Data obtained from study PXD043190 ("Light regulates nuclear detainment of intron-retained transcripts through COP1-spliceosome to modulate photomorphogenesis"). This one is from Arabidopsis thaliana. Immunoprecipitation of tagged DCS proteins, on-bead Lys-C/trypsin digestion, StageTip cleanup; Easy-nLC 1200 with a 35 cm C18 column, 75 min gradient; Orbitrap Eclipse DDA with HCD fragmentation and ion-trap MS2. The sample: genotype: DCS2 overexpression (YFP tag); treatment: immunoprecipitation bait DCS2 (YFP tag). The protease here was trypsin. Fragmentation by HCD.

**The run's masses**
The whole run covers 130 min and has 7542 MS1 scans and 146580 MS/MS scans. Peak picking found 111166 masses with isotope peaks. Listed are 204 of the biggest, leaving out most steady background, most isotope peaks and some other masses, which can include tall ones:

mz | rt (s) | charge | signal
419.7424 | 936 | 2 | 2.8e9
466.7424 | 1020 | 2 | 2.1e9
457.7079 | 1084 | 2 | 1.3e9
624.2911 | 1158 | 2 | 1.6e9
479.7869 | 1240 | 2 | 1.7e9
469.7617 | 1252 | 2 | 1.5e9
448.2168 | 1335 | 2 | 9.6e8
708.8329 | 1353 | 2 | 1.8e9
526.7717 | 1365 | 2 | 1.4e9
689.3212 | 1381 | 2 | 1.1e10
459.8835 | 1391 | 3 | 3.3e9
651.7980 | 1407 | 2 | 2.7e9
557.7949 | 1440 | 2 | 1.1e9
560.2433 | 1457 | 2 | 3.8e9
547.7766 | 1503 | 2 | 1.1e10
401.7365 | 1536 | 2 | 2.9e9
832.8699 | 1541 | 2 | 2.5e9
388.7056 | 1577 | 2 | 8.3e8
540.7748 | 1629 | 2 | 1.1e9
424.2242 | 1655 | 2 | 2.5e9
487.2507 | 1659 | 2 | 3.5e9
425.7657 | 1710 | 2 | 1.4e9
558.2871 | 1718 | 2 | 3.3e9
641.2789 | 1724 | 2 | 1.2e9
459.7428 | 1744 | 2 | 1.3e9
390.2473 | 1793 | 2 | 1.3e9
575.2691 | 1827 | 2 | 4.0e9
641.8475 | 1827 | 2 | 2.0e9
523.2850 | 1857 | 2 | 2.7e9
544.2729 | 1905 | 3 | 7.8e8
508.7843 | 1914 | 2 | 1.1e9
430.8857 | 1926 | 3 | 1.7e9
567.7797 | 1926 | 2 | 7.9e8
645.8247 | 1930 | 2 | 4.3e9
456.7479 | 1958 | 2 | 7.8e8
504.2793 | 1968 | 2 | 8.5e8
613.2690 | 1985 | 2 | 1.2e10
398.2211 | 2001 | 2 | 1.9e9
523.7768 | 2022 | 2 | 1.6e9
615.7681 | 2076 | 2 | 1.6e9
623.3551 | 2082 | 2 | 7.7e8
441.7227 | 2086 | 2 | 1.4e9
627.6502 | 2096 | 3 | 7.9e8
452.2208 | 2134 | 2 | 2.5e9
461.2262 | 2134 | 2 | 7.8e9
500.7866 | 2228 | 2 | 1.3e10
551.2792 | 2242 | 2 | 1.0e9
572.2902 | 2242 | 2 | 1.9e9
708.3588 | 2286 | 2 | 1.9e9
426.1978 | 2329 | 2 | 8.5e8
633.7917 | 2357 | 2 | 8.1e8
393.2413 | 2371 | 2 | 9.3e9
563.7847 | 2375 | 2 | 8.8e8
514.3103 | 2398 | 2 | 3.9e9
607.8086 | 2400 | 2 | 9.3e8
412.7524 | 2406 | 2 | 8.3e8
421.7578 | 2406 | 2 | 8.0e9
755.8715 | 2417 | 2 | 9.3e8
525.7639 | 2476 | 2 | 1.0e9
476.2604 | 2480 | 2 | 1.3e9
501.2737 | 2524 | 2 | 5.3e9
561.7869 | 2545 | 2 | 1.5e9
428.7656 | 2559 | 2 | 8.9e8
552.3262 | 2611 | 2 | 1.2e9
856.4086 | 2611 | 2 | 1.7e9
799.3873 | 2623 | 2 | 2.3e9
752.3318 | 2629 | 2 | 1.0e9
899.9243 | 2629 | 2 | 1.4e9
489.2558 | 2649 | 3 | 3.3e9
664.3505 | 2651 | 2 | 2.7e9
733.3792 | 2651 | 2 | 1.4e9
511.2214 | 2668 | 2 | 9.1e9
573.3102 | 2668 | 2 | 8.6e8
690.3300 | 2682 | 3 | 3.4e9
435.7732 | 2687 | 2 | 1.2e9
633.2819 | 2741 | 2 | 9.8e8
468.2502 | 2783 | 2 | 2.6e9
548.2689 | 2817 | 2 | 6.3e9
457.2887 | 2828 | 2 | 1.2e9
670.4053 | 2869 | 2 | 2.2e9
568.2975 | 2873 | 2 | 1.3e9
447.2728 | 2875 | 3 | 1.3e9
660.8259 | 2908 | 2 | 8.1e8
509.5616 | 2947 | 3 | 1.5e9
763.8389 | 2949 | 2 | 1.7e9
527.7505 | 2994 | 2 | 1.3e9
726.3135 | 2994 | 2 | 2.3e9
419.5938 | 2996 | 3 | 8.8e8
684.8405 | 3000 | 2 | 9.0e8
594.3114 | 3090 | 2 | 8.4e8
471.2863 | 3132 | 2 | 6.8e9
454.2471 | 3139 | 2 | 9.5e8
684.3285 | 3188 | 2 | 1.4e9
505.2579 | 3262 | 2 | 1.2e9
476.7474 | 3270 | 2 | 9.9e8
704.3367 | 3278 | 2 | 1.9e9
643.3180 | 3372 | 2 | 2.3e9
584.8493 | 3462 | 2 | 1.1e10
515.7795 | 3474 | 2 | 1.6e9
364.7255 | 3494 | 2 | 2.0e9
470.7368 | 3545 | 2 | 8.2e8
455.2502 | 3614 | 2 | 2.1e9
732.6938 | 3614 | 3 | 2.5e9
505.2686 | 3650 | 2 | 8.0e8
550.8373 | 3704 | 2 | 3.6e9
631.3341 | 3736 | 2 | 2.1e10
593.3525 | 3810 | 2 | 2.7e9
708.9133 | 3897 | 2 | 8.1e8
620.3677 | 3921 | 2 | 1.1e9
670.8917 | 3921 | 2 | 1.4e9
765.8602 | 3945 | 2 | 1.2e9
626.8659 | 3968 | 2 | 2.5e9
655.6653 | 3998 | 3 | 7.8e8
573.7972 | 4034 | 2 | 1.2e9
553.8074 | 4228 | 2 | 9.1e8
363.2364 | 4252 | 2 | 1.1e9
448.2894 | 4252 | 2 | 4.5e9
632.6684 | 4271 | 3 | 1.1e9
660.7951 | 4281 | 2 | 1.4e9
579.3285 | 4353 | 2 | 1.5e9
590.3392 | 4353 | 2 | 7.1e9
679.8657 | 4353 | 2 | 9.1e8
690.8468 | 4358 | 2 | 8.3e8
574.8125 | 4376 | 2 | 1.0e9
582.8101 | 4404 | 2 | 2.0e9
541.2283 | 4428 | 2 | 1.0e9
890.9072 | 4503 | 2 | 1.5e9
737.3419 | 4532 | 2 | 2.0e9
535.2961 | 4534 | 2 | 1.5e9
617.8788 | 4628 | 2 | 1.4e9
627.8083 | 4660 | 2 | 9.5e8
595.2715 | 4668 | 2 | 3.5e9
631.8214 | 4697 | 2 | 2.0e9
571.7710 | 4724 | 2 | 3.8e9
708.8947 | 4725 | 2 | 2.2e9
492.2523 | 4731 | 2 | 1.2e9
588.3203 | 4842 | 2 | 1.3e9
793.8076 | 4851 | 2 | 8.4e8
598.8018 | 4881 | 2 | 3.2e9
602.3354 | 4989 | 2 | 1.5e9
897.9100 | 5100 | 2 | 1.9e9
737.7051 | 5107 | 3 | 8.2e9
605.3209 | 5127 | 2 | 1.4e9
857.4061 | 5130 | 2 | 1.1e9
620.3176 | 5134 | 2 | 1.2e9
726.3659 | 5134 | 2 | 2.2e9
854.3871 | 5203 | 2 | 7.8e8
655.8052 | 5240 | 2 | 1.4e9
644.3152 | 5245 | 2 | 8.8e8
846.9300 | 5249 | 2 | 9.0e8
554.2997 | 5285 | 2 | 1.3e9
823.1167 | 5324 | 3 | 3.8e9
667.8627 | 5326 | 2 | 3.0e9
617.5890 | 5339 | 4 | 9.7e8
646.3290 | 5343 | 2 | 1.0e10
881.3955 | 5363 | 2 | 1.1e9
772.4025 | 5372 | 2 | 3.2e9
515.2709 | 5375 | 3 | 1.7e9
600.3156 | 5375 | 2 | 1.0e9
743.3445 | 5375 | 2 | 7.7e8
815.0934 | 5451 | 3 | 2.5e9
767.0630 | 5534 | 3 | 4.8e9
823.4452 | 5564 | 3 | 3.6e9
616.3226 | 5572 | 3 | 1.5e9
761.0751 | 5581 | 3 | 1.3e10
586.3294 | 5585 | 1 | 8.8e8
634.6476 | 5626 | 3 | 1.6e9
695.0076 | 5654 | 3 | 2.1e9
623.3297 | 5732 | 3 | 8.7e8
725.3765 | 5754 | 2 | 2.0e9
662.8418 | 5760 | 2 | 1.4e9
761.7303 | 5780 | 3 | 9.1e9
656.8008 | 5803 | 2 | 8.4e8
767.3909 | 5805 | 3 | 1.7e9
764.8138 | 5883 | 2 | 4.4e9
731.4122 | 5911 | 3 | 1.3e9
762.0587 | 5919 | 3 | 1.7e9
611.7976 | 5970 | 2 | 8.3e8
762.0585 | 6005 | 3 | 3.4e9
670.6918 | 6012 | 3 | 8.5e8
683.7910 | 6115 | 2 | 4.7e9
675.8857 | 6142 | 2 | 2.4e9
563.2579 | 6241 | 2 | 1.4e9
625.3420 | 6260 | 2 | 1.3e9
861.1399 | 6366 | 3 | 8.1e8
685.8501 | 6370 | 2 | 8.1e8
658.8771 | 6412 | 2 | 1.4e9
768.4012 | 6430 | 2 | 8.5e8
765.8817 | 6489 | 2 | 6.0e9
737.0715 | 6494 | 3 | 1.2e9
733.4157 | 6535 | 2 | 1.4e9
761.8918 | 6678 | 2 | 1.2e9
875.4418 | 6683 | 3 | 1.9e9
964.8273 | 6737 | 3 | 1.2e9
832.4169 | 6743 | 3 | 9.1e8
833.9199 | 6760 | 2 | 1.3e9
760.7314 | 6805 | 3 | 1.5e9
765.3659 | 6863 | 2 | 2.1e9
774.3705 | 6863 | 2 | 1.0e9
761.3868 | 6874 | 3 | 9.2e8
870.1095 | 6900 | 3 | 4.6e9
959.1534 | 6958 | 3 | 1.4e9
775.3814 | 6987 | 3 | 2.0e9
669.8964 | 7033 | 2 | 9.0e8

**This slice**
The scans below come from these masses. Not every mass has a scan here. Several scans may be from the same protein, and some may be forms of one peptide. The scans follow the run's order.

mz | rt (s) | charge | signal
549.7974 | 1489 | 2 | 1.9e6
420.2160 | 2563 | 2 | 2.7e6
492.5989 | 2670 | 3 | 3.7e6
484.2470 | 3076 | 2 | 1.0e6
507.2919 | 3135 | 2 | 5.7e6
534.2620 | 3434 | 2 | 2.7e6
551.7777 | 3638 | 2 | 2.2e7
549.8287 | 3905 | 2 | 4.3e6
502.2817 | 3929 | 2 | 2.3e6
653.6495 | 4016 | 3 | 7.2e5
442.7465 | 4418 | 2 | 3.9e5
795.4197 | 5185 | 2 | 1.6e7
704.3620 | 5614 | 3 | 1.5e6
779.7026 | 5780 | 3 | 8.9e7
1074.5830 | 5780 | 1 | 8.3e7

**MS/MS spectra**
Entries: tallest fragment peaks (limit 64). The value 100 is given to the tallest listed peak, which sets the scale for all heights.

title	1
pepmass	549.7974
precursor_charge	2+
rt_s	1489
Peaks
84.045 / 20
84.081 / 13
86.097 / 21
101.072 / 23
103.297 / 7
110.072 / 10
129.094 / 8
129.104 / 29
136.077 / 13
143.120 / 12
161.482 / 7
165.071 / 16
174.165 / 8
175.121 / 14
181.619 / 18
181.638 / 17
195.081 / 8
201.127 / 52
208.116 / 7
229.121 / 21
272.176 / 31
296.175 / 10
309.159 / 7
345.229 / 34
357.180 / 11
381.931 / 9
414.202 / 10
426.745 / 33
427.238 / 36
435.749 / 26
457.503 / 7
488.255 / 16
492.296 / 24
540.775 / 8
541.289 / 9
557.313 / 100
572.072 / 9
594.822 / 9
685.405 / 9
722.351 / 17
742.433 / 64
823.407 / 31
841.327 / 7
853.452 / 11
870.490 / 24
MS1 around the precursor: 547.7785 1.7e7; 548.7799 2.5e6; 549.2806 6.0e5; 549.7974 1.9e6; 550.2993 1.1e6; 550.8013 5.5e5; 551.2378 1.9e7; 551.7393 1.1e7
Best match: DLQGKPDGLR
How sure: secure
Other possibilities: none
Peak labels: imm Q-NH3 at 84.045 | imm K-NH3 at 84.081 | imm L/I at 86.097 | imm Q at 101.072 | y1+ at 175.121 | a2+ at 201.127 | b2+ at 229.121 | y3+ at 345.229 | b3+ at 357.180 | b4+ at 414.202 | y8-H2O++ at 426.745 | y8-NH3++ at 427.238 | y8++ at 435.749 | y9++ at 492.296 | prec-NH3++ at 541.289 | y5+ at 557.313 | y6+ at 685.405 | y7+ at 742.433 | y8-NH3+ at 853.452 | y8+ at 870.490

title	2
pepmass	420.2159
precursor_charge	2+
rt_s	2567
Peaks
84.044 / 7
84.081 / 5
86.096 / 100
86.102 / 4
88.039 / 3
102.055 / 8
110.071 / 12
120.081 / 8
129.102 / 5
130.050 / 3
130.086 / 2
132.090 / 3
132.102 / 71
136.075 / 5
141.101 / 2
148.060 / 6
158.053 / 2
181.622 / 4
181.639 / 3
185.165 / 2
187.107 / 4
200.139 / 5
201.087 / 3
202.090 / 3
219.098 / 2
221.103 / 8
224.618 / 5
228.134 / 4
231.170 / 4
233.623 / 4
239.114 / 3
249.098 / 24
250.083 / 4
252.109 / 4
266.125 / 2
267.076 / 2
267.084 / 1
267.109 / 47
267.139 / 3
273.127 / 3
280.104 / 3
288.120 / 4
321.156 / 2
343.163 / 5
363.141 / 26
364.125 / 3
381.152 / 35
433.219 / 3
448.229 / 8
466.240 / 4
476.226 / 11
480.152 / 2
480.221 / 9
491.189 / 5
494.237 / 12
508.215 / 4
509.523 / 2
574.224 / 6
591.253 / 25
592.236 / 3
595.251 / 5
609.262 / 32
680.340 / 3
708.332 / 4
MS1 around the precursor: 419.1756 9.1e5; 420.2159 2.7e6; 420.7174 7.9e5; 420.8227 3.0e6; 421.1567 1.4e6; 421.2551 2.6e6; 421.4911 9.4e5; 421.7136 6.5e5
Best match: EHVGADVI
How sure: probable
Other possibilities: none
Peak labels: imm E-H2O at 84.044 | imm L/I at 86.096 | imm D at 88.039 | a1+ at 102.055 | imm H at 110.071 | y1+ at 132.102 | int VGA at 228.134 | y2+ at 231.170 | a2+ at 239.114 | b2-H2O+ at 249.098 | b2+ at 267.109 | int VGAD at 343.163 | a5+ at 466.240 | b5-H2O+ at 476.226 | b5+ at 494.237 | b6-H2O+ at 591.253 | b6+ at 609.262 | a7+ at 680.340 | b7+ at 708.332

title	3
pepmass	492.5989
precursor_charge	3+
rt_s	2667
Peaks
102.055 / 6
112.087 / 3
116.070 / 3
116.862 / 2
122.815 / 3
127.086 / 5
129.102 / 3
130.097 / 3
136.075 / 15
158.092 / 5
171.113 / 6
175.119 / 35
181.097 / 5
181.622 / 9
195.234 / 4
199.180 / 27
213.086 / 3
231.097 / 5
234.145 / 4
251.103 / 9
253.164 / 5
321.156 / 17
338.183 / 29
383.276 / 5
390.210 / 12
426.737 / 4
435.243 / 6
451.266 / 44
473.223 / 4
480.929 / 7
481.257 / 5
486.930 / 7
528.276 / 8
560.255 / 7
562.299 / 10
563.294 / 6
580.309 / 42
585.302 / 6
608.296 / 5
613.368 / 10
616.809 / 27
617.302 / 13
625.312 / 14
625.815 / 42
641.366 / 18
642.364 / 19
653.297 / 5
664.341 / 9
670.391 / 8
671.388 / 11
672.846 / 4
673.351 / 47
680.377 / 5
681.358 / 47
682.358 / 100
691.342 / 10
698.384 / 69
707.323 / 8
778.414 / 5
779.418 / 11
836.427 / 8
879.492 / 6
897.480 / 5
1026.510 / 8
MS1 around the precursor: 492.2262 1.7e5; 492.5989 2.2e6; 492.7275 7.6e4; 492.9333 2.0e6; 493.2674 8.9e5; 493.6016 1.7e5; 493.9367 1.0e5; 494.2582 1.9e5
Best match: IIREEGPTELYR
How sure: secure
Other possibilities: none
Peak labels: imm E at 102.055 | imm R-NH3 at 112.087 | imm Y at 136.075 | y1-NH3+ at 158.092 | y1+ at 175.119 | a2+ at 199.180 | int TE-H2O at 213.086 | int TE at 231.097 | y2-NH3+ at 321.156 | y2+ at 338.183 | b3+ at 383.276 | y3+ at 451.266 | prec-NH3+++ at 486.930 | int IREE at 528.276 | y4-H2O+ at 562.299 | y4+ at 580.309 | a5+ at 613.368 | y10++ at 625.312 | b5+ at 641.366 | a6+ at 670.391 | y11-H2O++ at 672.846 | b6-H2O+ at 680.377 | y5+ at 681.358 | b6+ at 698.384 | y6+ at 778.414

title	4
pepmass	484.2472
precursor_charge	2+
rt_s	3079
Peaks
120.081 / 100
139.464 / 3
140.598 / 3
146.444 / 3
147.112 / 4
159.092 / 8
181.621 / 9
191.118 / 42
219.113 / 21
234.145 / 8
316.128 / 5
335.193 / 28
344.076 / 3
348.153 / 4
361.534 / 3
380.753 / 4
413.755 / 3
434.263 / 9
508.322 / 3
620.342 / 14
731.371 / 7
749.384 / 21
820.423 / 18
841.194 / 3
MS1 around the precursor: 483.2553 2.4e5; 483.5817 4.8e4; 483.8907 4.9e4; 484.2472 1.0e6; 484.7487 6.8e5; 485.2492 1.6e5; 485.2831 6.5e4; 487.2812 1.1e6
Best match: FAEWVTSK
How sure: secure
Other possibilities: none
Peak labels: imm F at 120.081 | y1+ at 147.112 | imm W at 159.092 | a2+ at 191.118 | b2+ at 219.113 | y2+ at 234.145 | int EW at 316.128 | y3+ at 335.193 | b3+ at 348.153 | y4+ at 434.263 | y5+ at 620.342 | y6-H2O+ at 731.371 | y6+ at 749.384 | y7+ at 820.423

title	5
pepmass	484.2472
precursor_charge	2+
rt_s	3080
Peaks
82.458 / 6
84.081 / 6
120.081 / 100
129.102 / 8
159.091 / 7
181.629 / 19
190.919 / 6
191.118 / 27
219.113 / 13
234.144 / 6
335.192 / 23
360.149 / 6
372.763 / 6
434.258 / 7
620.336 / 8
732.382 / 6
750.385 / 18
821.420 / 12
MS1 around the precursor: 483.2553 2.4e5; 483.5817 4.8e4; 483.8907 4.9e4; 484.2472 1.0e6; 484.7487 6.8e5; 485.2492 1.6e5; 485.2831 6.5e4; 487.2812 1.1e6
The same precursor as scan 4 and at about the same time. Shared peaks include scan 4's b2+, y2+, y3+, y4+ and y5+.
Best match: FAEWVTSK
How sure: secure
Other possibilities: none
Peak labels: imm K-NH3 at 84.081 | imm F at 120.081 | y1-H2O+ at 129.102 | imm W at 159.091 | a2+ at 191.118 | b2+ at 219.113 | y2+ at 234.144 | y3+ at 335.192 | y4+ at 434.258 | y5+ at 620.336

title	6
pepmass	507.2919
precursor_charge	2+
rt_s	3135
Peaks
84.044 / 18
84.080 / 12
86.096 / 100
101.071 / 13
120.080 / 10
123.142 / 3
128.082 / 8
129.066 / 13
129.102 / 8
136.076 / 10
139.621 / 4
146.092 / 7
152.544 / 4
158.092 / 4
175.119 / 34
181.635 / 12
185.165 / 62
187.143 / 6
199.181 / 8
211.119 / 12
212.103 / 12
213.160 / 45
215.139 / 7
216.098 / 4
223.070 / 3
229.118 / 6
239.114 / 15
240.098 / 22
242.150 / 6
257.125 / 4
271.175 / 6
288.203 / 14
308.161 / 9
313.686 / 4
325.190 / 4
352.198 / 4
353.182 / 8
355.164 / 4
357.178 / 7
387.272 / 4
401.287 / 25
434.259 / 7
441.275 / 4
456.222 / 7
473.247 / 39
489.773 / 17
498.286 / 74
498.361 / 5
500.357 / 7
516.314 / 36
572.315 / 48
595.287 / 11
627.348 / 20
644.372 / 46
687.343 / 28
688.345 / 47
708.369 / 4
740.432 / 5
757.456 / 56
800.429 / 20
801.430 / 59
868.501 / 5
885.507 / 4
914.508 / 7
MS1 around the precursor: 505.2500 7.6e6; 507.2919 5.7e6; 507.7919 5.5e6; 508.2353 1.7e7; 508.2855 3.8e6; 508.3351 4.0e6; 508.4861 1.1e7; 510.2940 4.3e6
Best match: QQLQDIIR
How sure: secure
Other possibilities: none
Peak labels: imm Q-NH3 at 84.044 | imm L/I at 86.096 | a1+ at 101.071 | y1-NH3+ at 158.092 | y1+ at 175.119 | int DI at 229.118 | b2-H2O+ at 239.114 | b2-NH3+ at 240.098 | int QL at 242.150 | b2+ at 257.125 | y2-NH3+ at 271.175 | y2+ at 288.203 | y5-H2O++ at 313.686 | b3-H2O+ at 352.198 | b3-NH3+ at 353.182 | int LQD at 357.178 | y3+ at 401.287 | y7-H2O++ at 434.259 | prec-H2O++ at 498.286 | y4+ at 516.314 | b5-H2O+ at 595.287 | y5-NH3+ at 627.348 | y5+ at 644.372 | b6-H2O+ at 708.369 | y6-NH3+ at 740.432 | y6+ at 757.456 | y7+ at 885.507
Looks chimeric with: VLIDVPNSR (2+, m/z 506.79): b2+ at 213.160 | y4+ at 473.247 | y5+ at 572.315 | y6+ at 687.343 | y7+ at 800.429

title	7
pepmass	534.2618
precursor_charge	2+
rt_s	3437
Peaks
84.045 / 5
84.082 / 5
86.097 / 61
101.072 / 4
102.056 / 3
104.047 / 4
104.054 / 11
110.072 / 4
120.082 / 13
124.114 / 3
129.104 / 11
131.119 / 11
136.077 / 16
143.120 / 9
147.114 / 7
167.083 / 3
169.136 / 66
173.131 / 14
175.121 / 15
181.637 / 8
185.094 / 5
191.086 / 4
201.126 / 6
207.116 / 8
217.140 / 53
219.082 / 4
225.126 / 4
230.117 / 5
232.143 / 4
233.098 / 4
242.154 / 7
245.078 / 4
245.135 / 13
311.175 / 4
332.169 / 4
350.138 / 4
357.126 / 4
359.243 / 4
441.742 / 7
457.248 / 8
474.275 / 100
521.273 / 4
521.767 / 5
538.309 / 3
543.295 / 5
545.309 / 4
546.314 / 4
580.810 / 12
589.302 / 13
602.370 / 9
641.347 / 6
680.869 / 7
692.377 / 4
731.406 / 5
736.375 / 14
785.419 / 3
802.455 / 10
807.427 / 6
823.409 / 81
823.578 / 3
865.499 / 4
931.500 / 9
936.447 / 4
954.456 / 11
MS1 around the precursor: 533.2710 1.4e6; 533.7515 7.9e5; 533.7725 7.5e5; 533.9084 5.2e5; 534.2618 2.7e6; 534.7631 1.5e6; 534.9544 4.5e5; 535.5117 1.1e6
Best match: LMSFDPTTR
How sure: secure
Other possibilities: none
Peak labels: imm L/I at 86.097 | imm M at 104.054 | imm F at 120.082 | y1+ at 175.121 | int MS-CO at 191.086 | a2+ at 217.140 | int MS at 219.082 | b2+ at 245.135 | b3+ at 332.169 | int SFD at 350.138 | y4-NH3+ at 457.248 | y4+ at 474.275 | y5+ at 589.302 | y6+ at 736.375 | y7+ at 823.409 | y8+ at 954.456

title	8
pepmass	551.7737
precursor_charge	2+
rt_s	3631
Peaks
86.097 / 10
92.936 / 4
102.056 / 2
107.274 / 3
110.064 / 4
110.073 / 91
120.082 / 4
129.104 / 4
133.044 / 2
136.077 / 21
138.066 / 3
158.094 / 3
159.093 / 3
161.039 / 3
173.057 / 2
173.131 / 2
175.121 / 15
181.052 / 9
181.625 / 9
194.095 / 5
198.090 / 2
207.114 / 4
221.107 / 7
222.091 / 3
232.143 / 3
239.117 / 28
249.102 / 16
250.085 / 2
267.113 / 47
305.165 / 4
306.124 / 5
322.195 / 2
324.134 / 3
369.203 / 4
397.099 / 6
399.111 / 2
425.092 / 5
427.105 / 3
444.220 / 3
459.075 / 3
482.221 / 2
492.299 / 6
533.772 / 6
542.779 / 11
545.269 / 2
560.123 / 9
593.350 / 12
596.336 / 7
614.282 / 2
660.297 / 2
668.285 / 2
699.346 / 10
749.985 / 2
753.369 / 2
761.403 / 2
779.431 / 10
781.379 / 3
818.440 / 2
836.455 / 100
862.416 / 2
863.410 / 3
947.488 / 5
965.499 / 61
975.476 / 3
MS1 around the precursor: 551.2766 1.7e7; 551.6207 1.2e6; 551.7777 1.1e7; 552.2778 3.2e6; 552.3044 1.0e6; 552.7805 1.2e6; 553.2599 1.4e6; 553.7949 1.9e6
Best match: HEGWTGLFR
How sure: secure
Other possibilities: none
Peak labels: imm L/I at 86.097 | imm E at 102.056 | imm H at 110.073 | imm F at 120.082 | y1-NH3+ at 158.094 | imm W at 159.093 | y1+ at 175.121 | a2+ at 239.117 | b2-H2O+ at 249.102 | b2+ at 267.113 | y2-NH3+ at 305.165 | b3-H2O+ at 306.124 | y2+ at 322.195 | b3+ at 324.134 | y4+ at 492.299 | prec-H2O++ at 542.779 | y5+ at 593.350 | b6+ at 668.285 | y6+ at 779.431 | b7+ at 781.379 | y7-H2O+ at 818.440 | y7+ at 836.455 | y8-H2O+ at 947.488 | y8+ at 965.499

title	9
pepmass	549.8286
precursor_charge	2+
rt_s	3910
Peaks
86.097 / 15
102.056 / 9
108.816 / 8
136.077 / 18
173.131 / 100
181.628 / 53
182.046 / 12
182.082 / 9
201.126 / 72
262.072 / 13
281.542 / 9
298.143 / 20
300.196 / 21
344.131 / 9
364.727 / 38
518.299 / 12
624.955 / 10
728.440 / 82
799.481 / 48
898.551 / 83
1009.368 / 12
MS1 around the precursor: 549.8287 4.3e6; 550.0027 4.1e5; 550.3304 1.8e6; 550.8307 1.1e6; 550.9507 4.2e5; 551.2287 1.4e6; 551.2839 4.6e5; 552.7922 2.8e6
Best match: TVVAPLETIR
How sure: probable
Other possibilities: none
Peak labels: imm L/I at 86.097 | imm E at 102.056 | a2+ at 173.131 | b2+ at 201.126 | b3+ at 300.196 | y6++ at 364.727 | y4+ at 518.299 | y6+ at 728.440 | y7+ at 799.481 | y8+ at 898.551

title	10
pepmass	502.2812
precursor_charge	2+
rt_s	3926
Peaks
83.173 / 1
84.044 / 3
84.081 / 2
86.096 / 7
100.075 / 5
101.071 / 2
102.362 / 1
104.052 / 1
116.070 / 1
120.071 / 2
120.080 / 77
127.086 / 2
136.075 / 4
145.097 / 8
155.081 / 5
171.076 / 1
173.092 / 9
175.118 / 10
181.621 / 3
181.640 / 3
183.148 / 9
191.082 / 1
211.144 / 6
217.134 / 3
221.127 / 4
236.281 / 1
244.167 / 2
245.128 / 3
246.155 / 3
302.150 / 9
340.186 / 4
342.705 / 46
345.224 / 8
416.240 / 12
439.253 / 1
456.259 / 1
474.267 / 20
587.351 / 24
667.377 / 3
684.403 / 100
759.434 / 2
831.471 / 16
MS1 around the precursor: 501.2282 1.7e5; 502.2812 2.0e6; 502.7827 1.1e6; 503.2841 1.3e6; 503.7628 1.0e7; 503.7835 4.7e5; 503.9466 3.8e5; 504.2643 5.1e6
Best match: ATFPLEVAR
How sure: secure
Other possibilities: none
Peak labels: imm E-H2O at 84.044 | imm L/I at 86.096 | imm F at 120.080 | a2+ at 145.097 | b2-H2O+ at 155.081 | b2+ at 173.092 | y1+ at 175.118 | int PL-CO at 183.148 | int PL at 211.144 | int FP-CO at 217.134 | int FP at 245.128 | y2+ at 246.155 | b3-H2O+ at 302.150 | int PLE at 340.186 | y6++ at 342.705 | y3+ at 345.224 | y7++ at 416.240 | int PLEV at 439.253 | y4-H2O+ at 456.259 | y4+ at 474.267 | y5+ at 587.351 | y6-NH3+ at 667.377 | y6+ at 684.403 | y7+ at 831.471

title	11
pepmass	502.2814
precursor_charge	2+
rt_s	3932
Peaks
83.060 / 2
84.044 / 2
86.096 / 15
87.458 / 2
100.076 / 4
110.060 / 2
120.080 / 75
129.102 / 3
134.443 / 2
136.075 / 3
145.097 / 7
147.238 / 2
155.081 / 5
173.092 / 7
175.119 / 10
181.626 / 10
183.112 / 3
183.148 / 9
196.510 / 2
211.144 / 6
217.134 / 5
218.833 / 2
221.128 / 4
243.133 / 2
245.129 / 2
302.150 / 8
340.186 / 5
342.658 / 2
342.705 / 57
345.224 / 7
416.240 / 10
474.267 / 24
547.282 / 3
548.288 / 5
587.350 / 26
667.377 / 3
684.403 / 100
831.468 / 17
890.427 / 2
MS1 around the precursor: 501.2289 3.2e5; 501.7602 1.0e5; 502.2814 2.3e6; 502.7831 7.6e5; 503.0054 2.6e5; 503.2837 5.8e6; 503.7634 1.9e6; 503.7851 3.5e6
Same precursor as scan 10 and at about the same time. Shared peaks include that scan's y1+, y3+, y4+, y5+, y6+, y6++, y7+ and y7++.
Best match: ATFPLEVAR
How sure: secure
Other possibilities: none
Peak labels: imm E-H2O at 84.044 | imm L/I at 86.096 | imm F at 120.080 | a2+ at 145.097 | b2-H2O+ at 155.081 | b2+ at 173.092 | y1+ at 175.119 | int PL-CO at 183.148 | int PL at 211.144 | int FP-CO at 217.134 | int LE at 243.133 | int FP at 245.129 | b3-H2O+ at 302.150 | int PLE at 340.186 | y6++ at 342.705 | y3+ at 345.224 | y7++ at 416.240 | y4+ at 474.267 | y5+ at 587.350 | y6-NH3+ at 667.377 | y6+ at 684.403 | y7+ at 831.468

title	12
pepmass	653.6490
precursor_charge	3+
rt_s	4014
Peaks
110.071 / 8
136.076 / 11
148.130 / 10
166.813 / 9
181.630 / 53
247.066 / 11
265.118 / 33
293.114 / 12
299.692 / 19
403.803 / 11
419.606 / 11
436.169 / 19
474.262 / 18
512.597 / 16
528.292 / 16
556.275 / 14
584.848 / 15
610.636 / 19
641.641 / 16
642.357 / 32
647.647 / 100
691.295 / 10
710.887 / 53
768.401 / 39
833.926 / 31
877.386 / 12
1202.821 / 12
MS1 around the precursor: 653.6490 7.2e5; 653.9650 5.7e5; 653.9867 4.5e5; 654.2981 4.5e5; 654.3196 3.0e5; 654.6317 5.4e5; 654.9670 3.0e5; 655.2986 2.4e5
Best match: EYMDHDLTGLADRPGLR
How sure: probable
Other possibilities: none
Peak labels: imm H at 110.071 | imm Y at 136.076 | a2+ at 265.118 | b2+ at 293.114 | y5++ at 299.692 | y10++ at 528.292 | y11++ at 584.848 | y16+++ at 610.636 | y12++ at 642.357 | prec-H2O+++ at 647.647 | y13++ at 710.887 | y14++ at 768.401 | y15++ at 833.926

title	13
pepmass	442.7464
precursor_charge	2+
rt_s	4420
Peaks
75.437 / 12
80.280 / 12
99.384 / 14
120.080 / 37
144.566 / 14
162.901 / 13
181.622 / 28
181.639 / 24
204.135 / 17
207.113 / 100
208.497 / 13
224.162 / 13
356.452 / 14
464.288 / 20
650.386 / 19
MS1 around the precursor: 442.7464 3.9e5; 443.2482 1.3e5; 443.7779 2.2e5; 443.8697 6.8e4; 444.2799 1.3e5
Best match: SFSVFLGK
How sure: favoured
Other possibilities: none
Peak labels: imm F at 120.080 | y2+ at 204.135 | a2+ at 207.113 | y4+ at 464.288 | y6+ at 650.386

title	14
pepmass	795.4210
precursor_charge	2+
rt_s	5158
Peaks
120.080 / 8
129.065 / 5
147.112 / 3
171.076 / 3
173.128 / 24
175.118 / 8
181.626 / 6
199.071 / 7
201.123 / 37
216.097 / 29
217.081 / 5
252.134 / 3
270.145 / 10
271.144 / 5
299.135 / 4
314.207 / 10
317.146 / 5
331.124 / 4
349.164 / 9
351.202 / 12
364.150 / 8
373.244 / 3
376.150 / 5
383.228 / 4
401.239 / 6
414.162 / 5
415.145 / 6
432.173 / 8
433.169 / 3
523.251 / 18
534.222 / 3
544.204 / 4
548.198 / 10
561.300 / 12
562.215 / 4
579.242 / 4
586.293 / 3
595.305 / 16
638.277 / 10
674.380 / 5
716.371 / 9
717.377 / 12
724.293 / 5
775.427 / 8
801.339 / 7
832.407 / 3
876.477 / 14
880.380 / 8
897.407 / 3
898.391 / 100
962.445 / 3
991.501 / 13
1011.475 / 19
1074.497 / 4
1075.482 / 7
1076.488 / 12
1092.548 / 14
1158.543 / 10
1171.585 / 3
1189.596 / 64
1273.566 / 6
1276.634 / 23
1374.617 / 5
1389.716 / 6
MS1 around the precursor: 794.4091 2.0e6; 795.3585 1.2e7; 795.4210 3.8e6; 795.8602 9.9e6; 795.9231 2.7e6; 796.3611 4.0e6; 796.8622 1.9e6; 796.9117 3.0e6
Best match: SLLSPTDTTLGSIER
How sure: secure
Other possibilities: none
Peak labels: a2+ at 173.128 | y1+ at 175.118 | b2+ at 201.123 | b3+ at 314.207 | a4+ at 373.244 | b4-H2O+ at 383.228 | b4+ at 401.239 | y5+ at 561.300 | y11-H2O++ at 586.293 | y11++ at 595.305 | y6+ at 674.380 | y7+ at 775.427 | y8+ at 876.477 | y9+ at 991.501 | y10+ at 1092.548 | y11-H2O+ at 1171.585 | y11+ at 1189.596 | y12+ at 1276.634 | y13+ at 1389.716

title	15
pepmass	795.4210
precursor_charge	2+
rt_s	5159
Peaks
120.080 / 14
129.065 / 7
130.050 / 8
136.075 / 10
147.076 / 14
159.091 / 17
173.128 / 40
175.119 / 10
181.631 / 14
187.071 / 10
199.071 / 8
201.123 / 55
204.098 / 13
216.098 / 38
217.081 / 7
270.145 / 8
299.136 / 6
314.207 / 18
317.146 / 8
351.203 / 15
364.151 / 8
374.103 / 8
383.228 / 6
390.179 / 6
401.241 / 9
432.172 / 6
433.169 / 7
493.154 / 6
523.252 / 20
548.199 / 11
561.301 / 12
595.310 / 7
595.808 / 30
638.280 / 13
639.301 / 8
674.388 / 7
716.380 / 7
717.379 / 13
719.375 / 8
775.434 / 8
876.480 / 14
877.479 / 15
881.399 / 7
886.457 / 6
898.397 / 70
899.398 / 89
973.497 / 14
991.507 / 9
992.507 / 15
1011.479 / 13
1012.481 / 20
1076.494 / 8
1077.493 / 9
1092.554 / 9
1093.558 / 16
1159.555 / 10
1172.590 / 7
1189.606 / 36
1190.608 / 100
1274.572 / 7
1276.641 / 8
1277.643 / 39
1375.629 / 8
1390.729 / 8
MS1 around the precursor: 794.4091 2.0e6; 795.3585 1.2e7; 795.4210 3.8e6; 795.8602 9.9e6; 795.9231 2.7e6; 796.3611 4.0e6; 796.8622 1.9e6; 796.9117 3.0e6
The same precursor as scan 14 and at about the same time. Recurring here: scan 14's y6+, y7+, y8+, y9+, y10+, y11+, y11++ and y12+.
Best match: SLLSPTDTTLGSIER
How sure: secure
Other possibilities: none
Peak labels: a2+ at 173.128 | y1+ at 175.119 | b2+ at 201.123 | b3+ at 314.207 | b4-H2O+ at 383.228 | b4+ at 401.241 | y5+ at 561.301 | y11++ at 595.310 | y6+ at 674.388 | y7+ at 775.434 | y8+ at 876.480 | y8+ M+1 at 877.479 | y9-H2O+ at 973.497 | y9+ at 991.507 | y10+ at 1092.554 | y11-NH3+ at 1172.590 | y11+ at 1189.606 | y12+ at 1276.641

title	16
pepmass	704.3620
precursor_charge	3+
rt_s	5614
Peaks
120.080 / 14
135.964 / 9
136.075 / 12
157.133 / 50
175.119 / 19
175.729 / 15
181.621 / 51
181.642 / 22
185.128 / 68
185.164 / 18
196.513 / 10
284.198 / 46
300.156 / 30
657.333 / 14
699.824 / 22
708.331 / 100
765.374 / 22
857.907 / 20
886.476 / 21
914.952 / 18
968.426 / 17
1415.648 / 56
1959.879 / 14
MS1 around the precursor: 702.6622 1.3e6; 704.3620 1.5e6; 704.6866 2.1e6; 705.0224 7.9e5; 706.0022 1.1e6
Best match: ALVLDAIPVNHSVEEFSDR
How sure: probable
Other possibilities: none
Peak labels: imm F at 120.080 | a2+ at 157.133 | y1+ at 175.119 | b2+ at 185.128 | b3+ at 284.198 | int LDA at 300.156 | y12-NH3++ at 699.824 | y12++ at 708.331 | y15++ at 857.907 | y8+ at 968.426 | y12+ at 1415.648

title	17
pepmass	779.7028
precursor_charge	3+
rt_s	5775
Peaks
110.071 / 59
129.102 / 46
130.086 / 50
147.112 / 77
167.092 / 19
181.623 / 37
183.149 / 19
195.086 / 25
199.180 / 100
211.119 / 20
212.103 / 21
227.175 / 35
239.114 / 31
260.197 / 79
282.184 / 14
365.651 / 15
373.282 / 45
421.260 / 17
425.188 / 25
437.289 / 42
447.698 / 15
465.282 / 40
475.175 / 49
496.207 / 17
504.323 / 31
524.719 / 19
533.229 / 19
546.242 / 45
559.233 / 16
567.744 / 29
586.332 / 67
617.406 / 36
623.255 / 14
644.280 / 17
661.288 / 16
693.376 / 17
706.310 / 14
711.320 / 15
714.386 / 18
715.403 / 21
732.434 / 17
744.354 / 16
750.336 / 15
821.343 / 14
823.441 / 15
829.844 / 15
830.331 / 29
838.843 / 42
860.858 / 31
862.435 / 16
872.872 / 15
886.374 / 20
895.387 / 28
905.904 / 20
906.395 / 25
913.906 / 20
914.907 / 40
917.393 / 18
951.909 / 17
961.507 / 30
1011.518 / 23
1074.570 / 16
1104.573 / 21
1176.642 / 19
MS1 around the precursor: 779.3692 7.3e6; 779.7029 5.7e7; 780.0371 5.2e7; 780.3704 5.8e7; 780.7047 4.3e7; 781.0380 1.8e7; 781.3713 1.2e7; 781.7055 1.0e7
Best match: unknown

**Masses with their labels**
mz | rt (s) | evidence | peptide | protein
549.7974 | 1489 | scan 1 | DLQGKPDGLR | A_TM021B04.11 protein (O04645)
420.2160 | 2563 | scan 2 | EHVGADVI | SWEETIE
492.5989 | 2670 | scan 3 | IIREEGPTELYR | BT1
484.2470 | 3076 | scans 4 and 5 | FAEWVTSK | SWEETIE
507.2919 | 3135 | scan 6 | QQLQDIIR | SWEETIE
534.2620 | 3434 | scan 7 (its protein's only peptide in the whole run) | LMSFDPTTR | SSL5 (rests on one peptide)
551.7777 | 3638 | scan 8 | HEGWTGLFR | BT1
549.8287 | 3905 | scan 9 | TVVAPLETIR | BT1
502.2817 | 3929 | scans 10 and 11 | ATFPLEVAR | BT1
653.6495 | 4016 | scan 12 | EYMDHDLTGLADRPGLR | CDKC-1 (or a close relative)
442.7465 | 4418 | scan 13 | SFSVFLGK (uncertain) | SWEETIE, if the peptide is right
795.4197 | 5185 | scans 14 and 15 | SLLSPTDTTLGSIER | A_TM021B04.11 protein (O04645)
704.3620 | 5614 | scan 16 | ALVLDAIPVNHSVEEFSDR | SWEETIE
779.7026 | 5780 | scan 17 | unknown | -
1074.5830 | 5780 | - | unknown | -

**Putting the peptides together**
- Scans 1, 14 and 15: 2 peptides of A_TM021B04.11 protein (A_TM021B04.11, O04645). These scans cover residues 67-76 and 103-117 of its 386 residues.
- Scans 2, 4, 5, 6 and 16: 4 peptides of Protein SWEETIE (SWEETIE, F4HRS2). These scans cover residues 1336-1343, 1442-1460, 1941-1948 and 2199-2206 of its 2222 residues. Scan 13 may belong here too.
- Scans 3, 8, 9, 10 and 11: 4 peptides of Adenine nucleotide transporter BT1, chloroplastic/mitochondrial (BT1, Q9SUV1). These scans cover residues 126-135, 157-165, 249-260 and 315-323 of its 392 residues.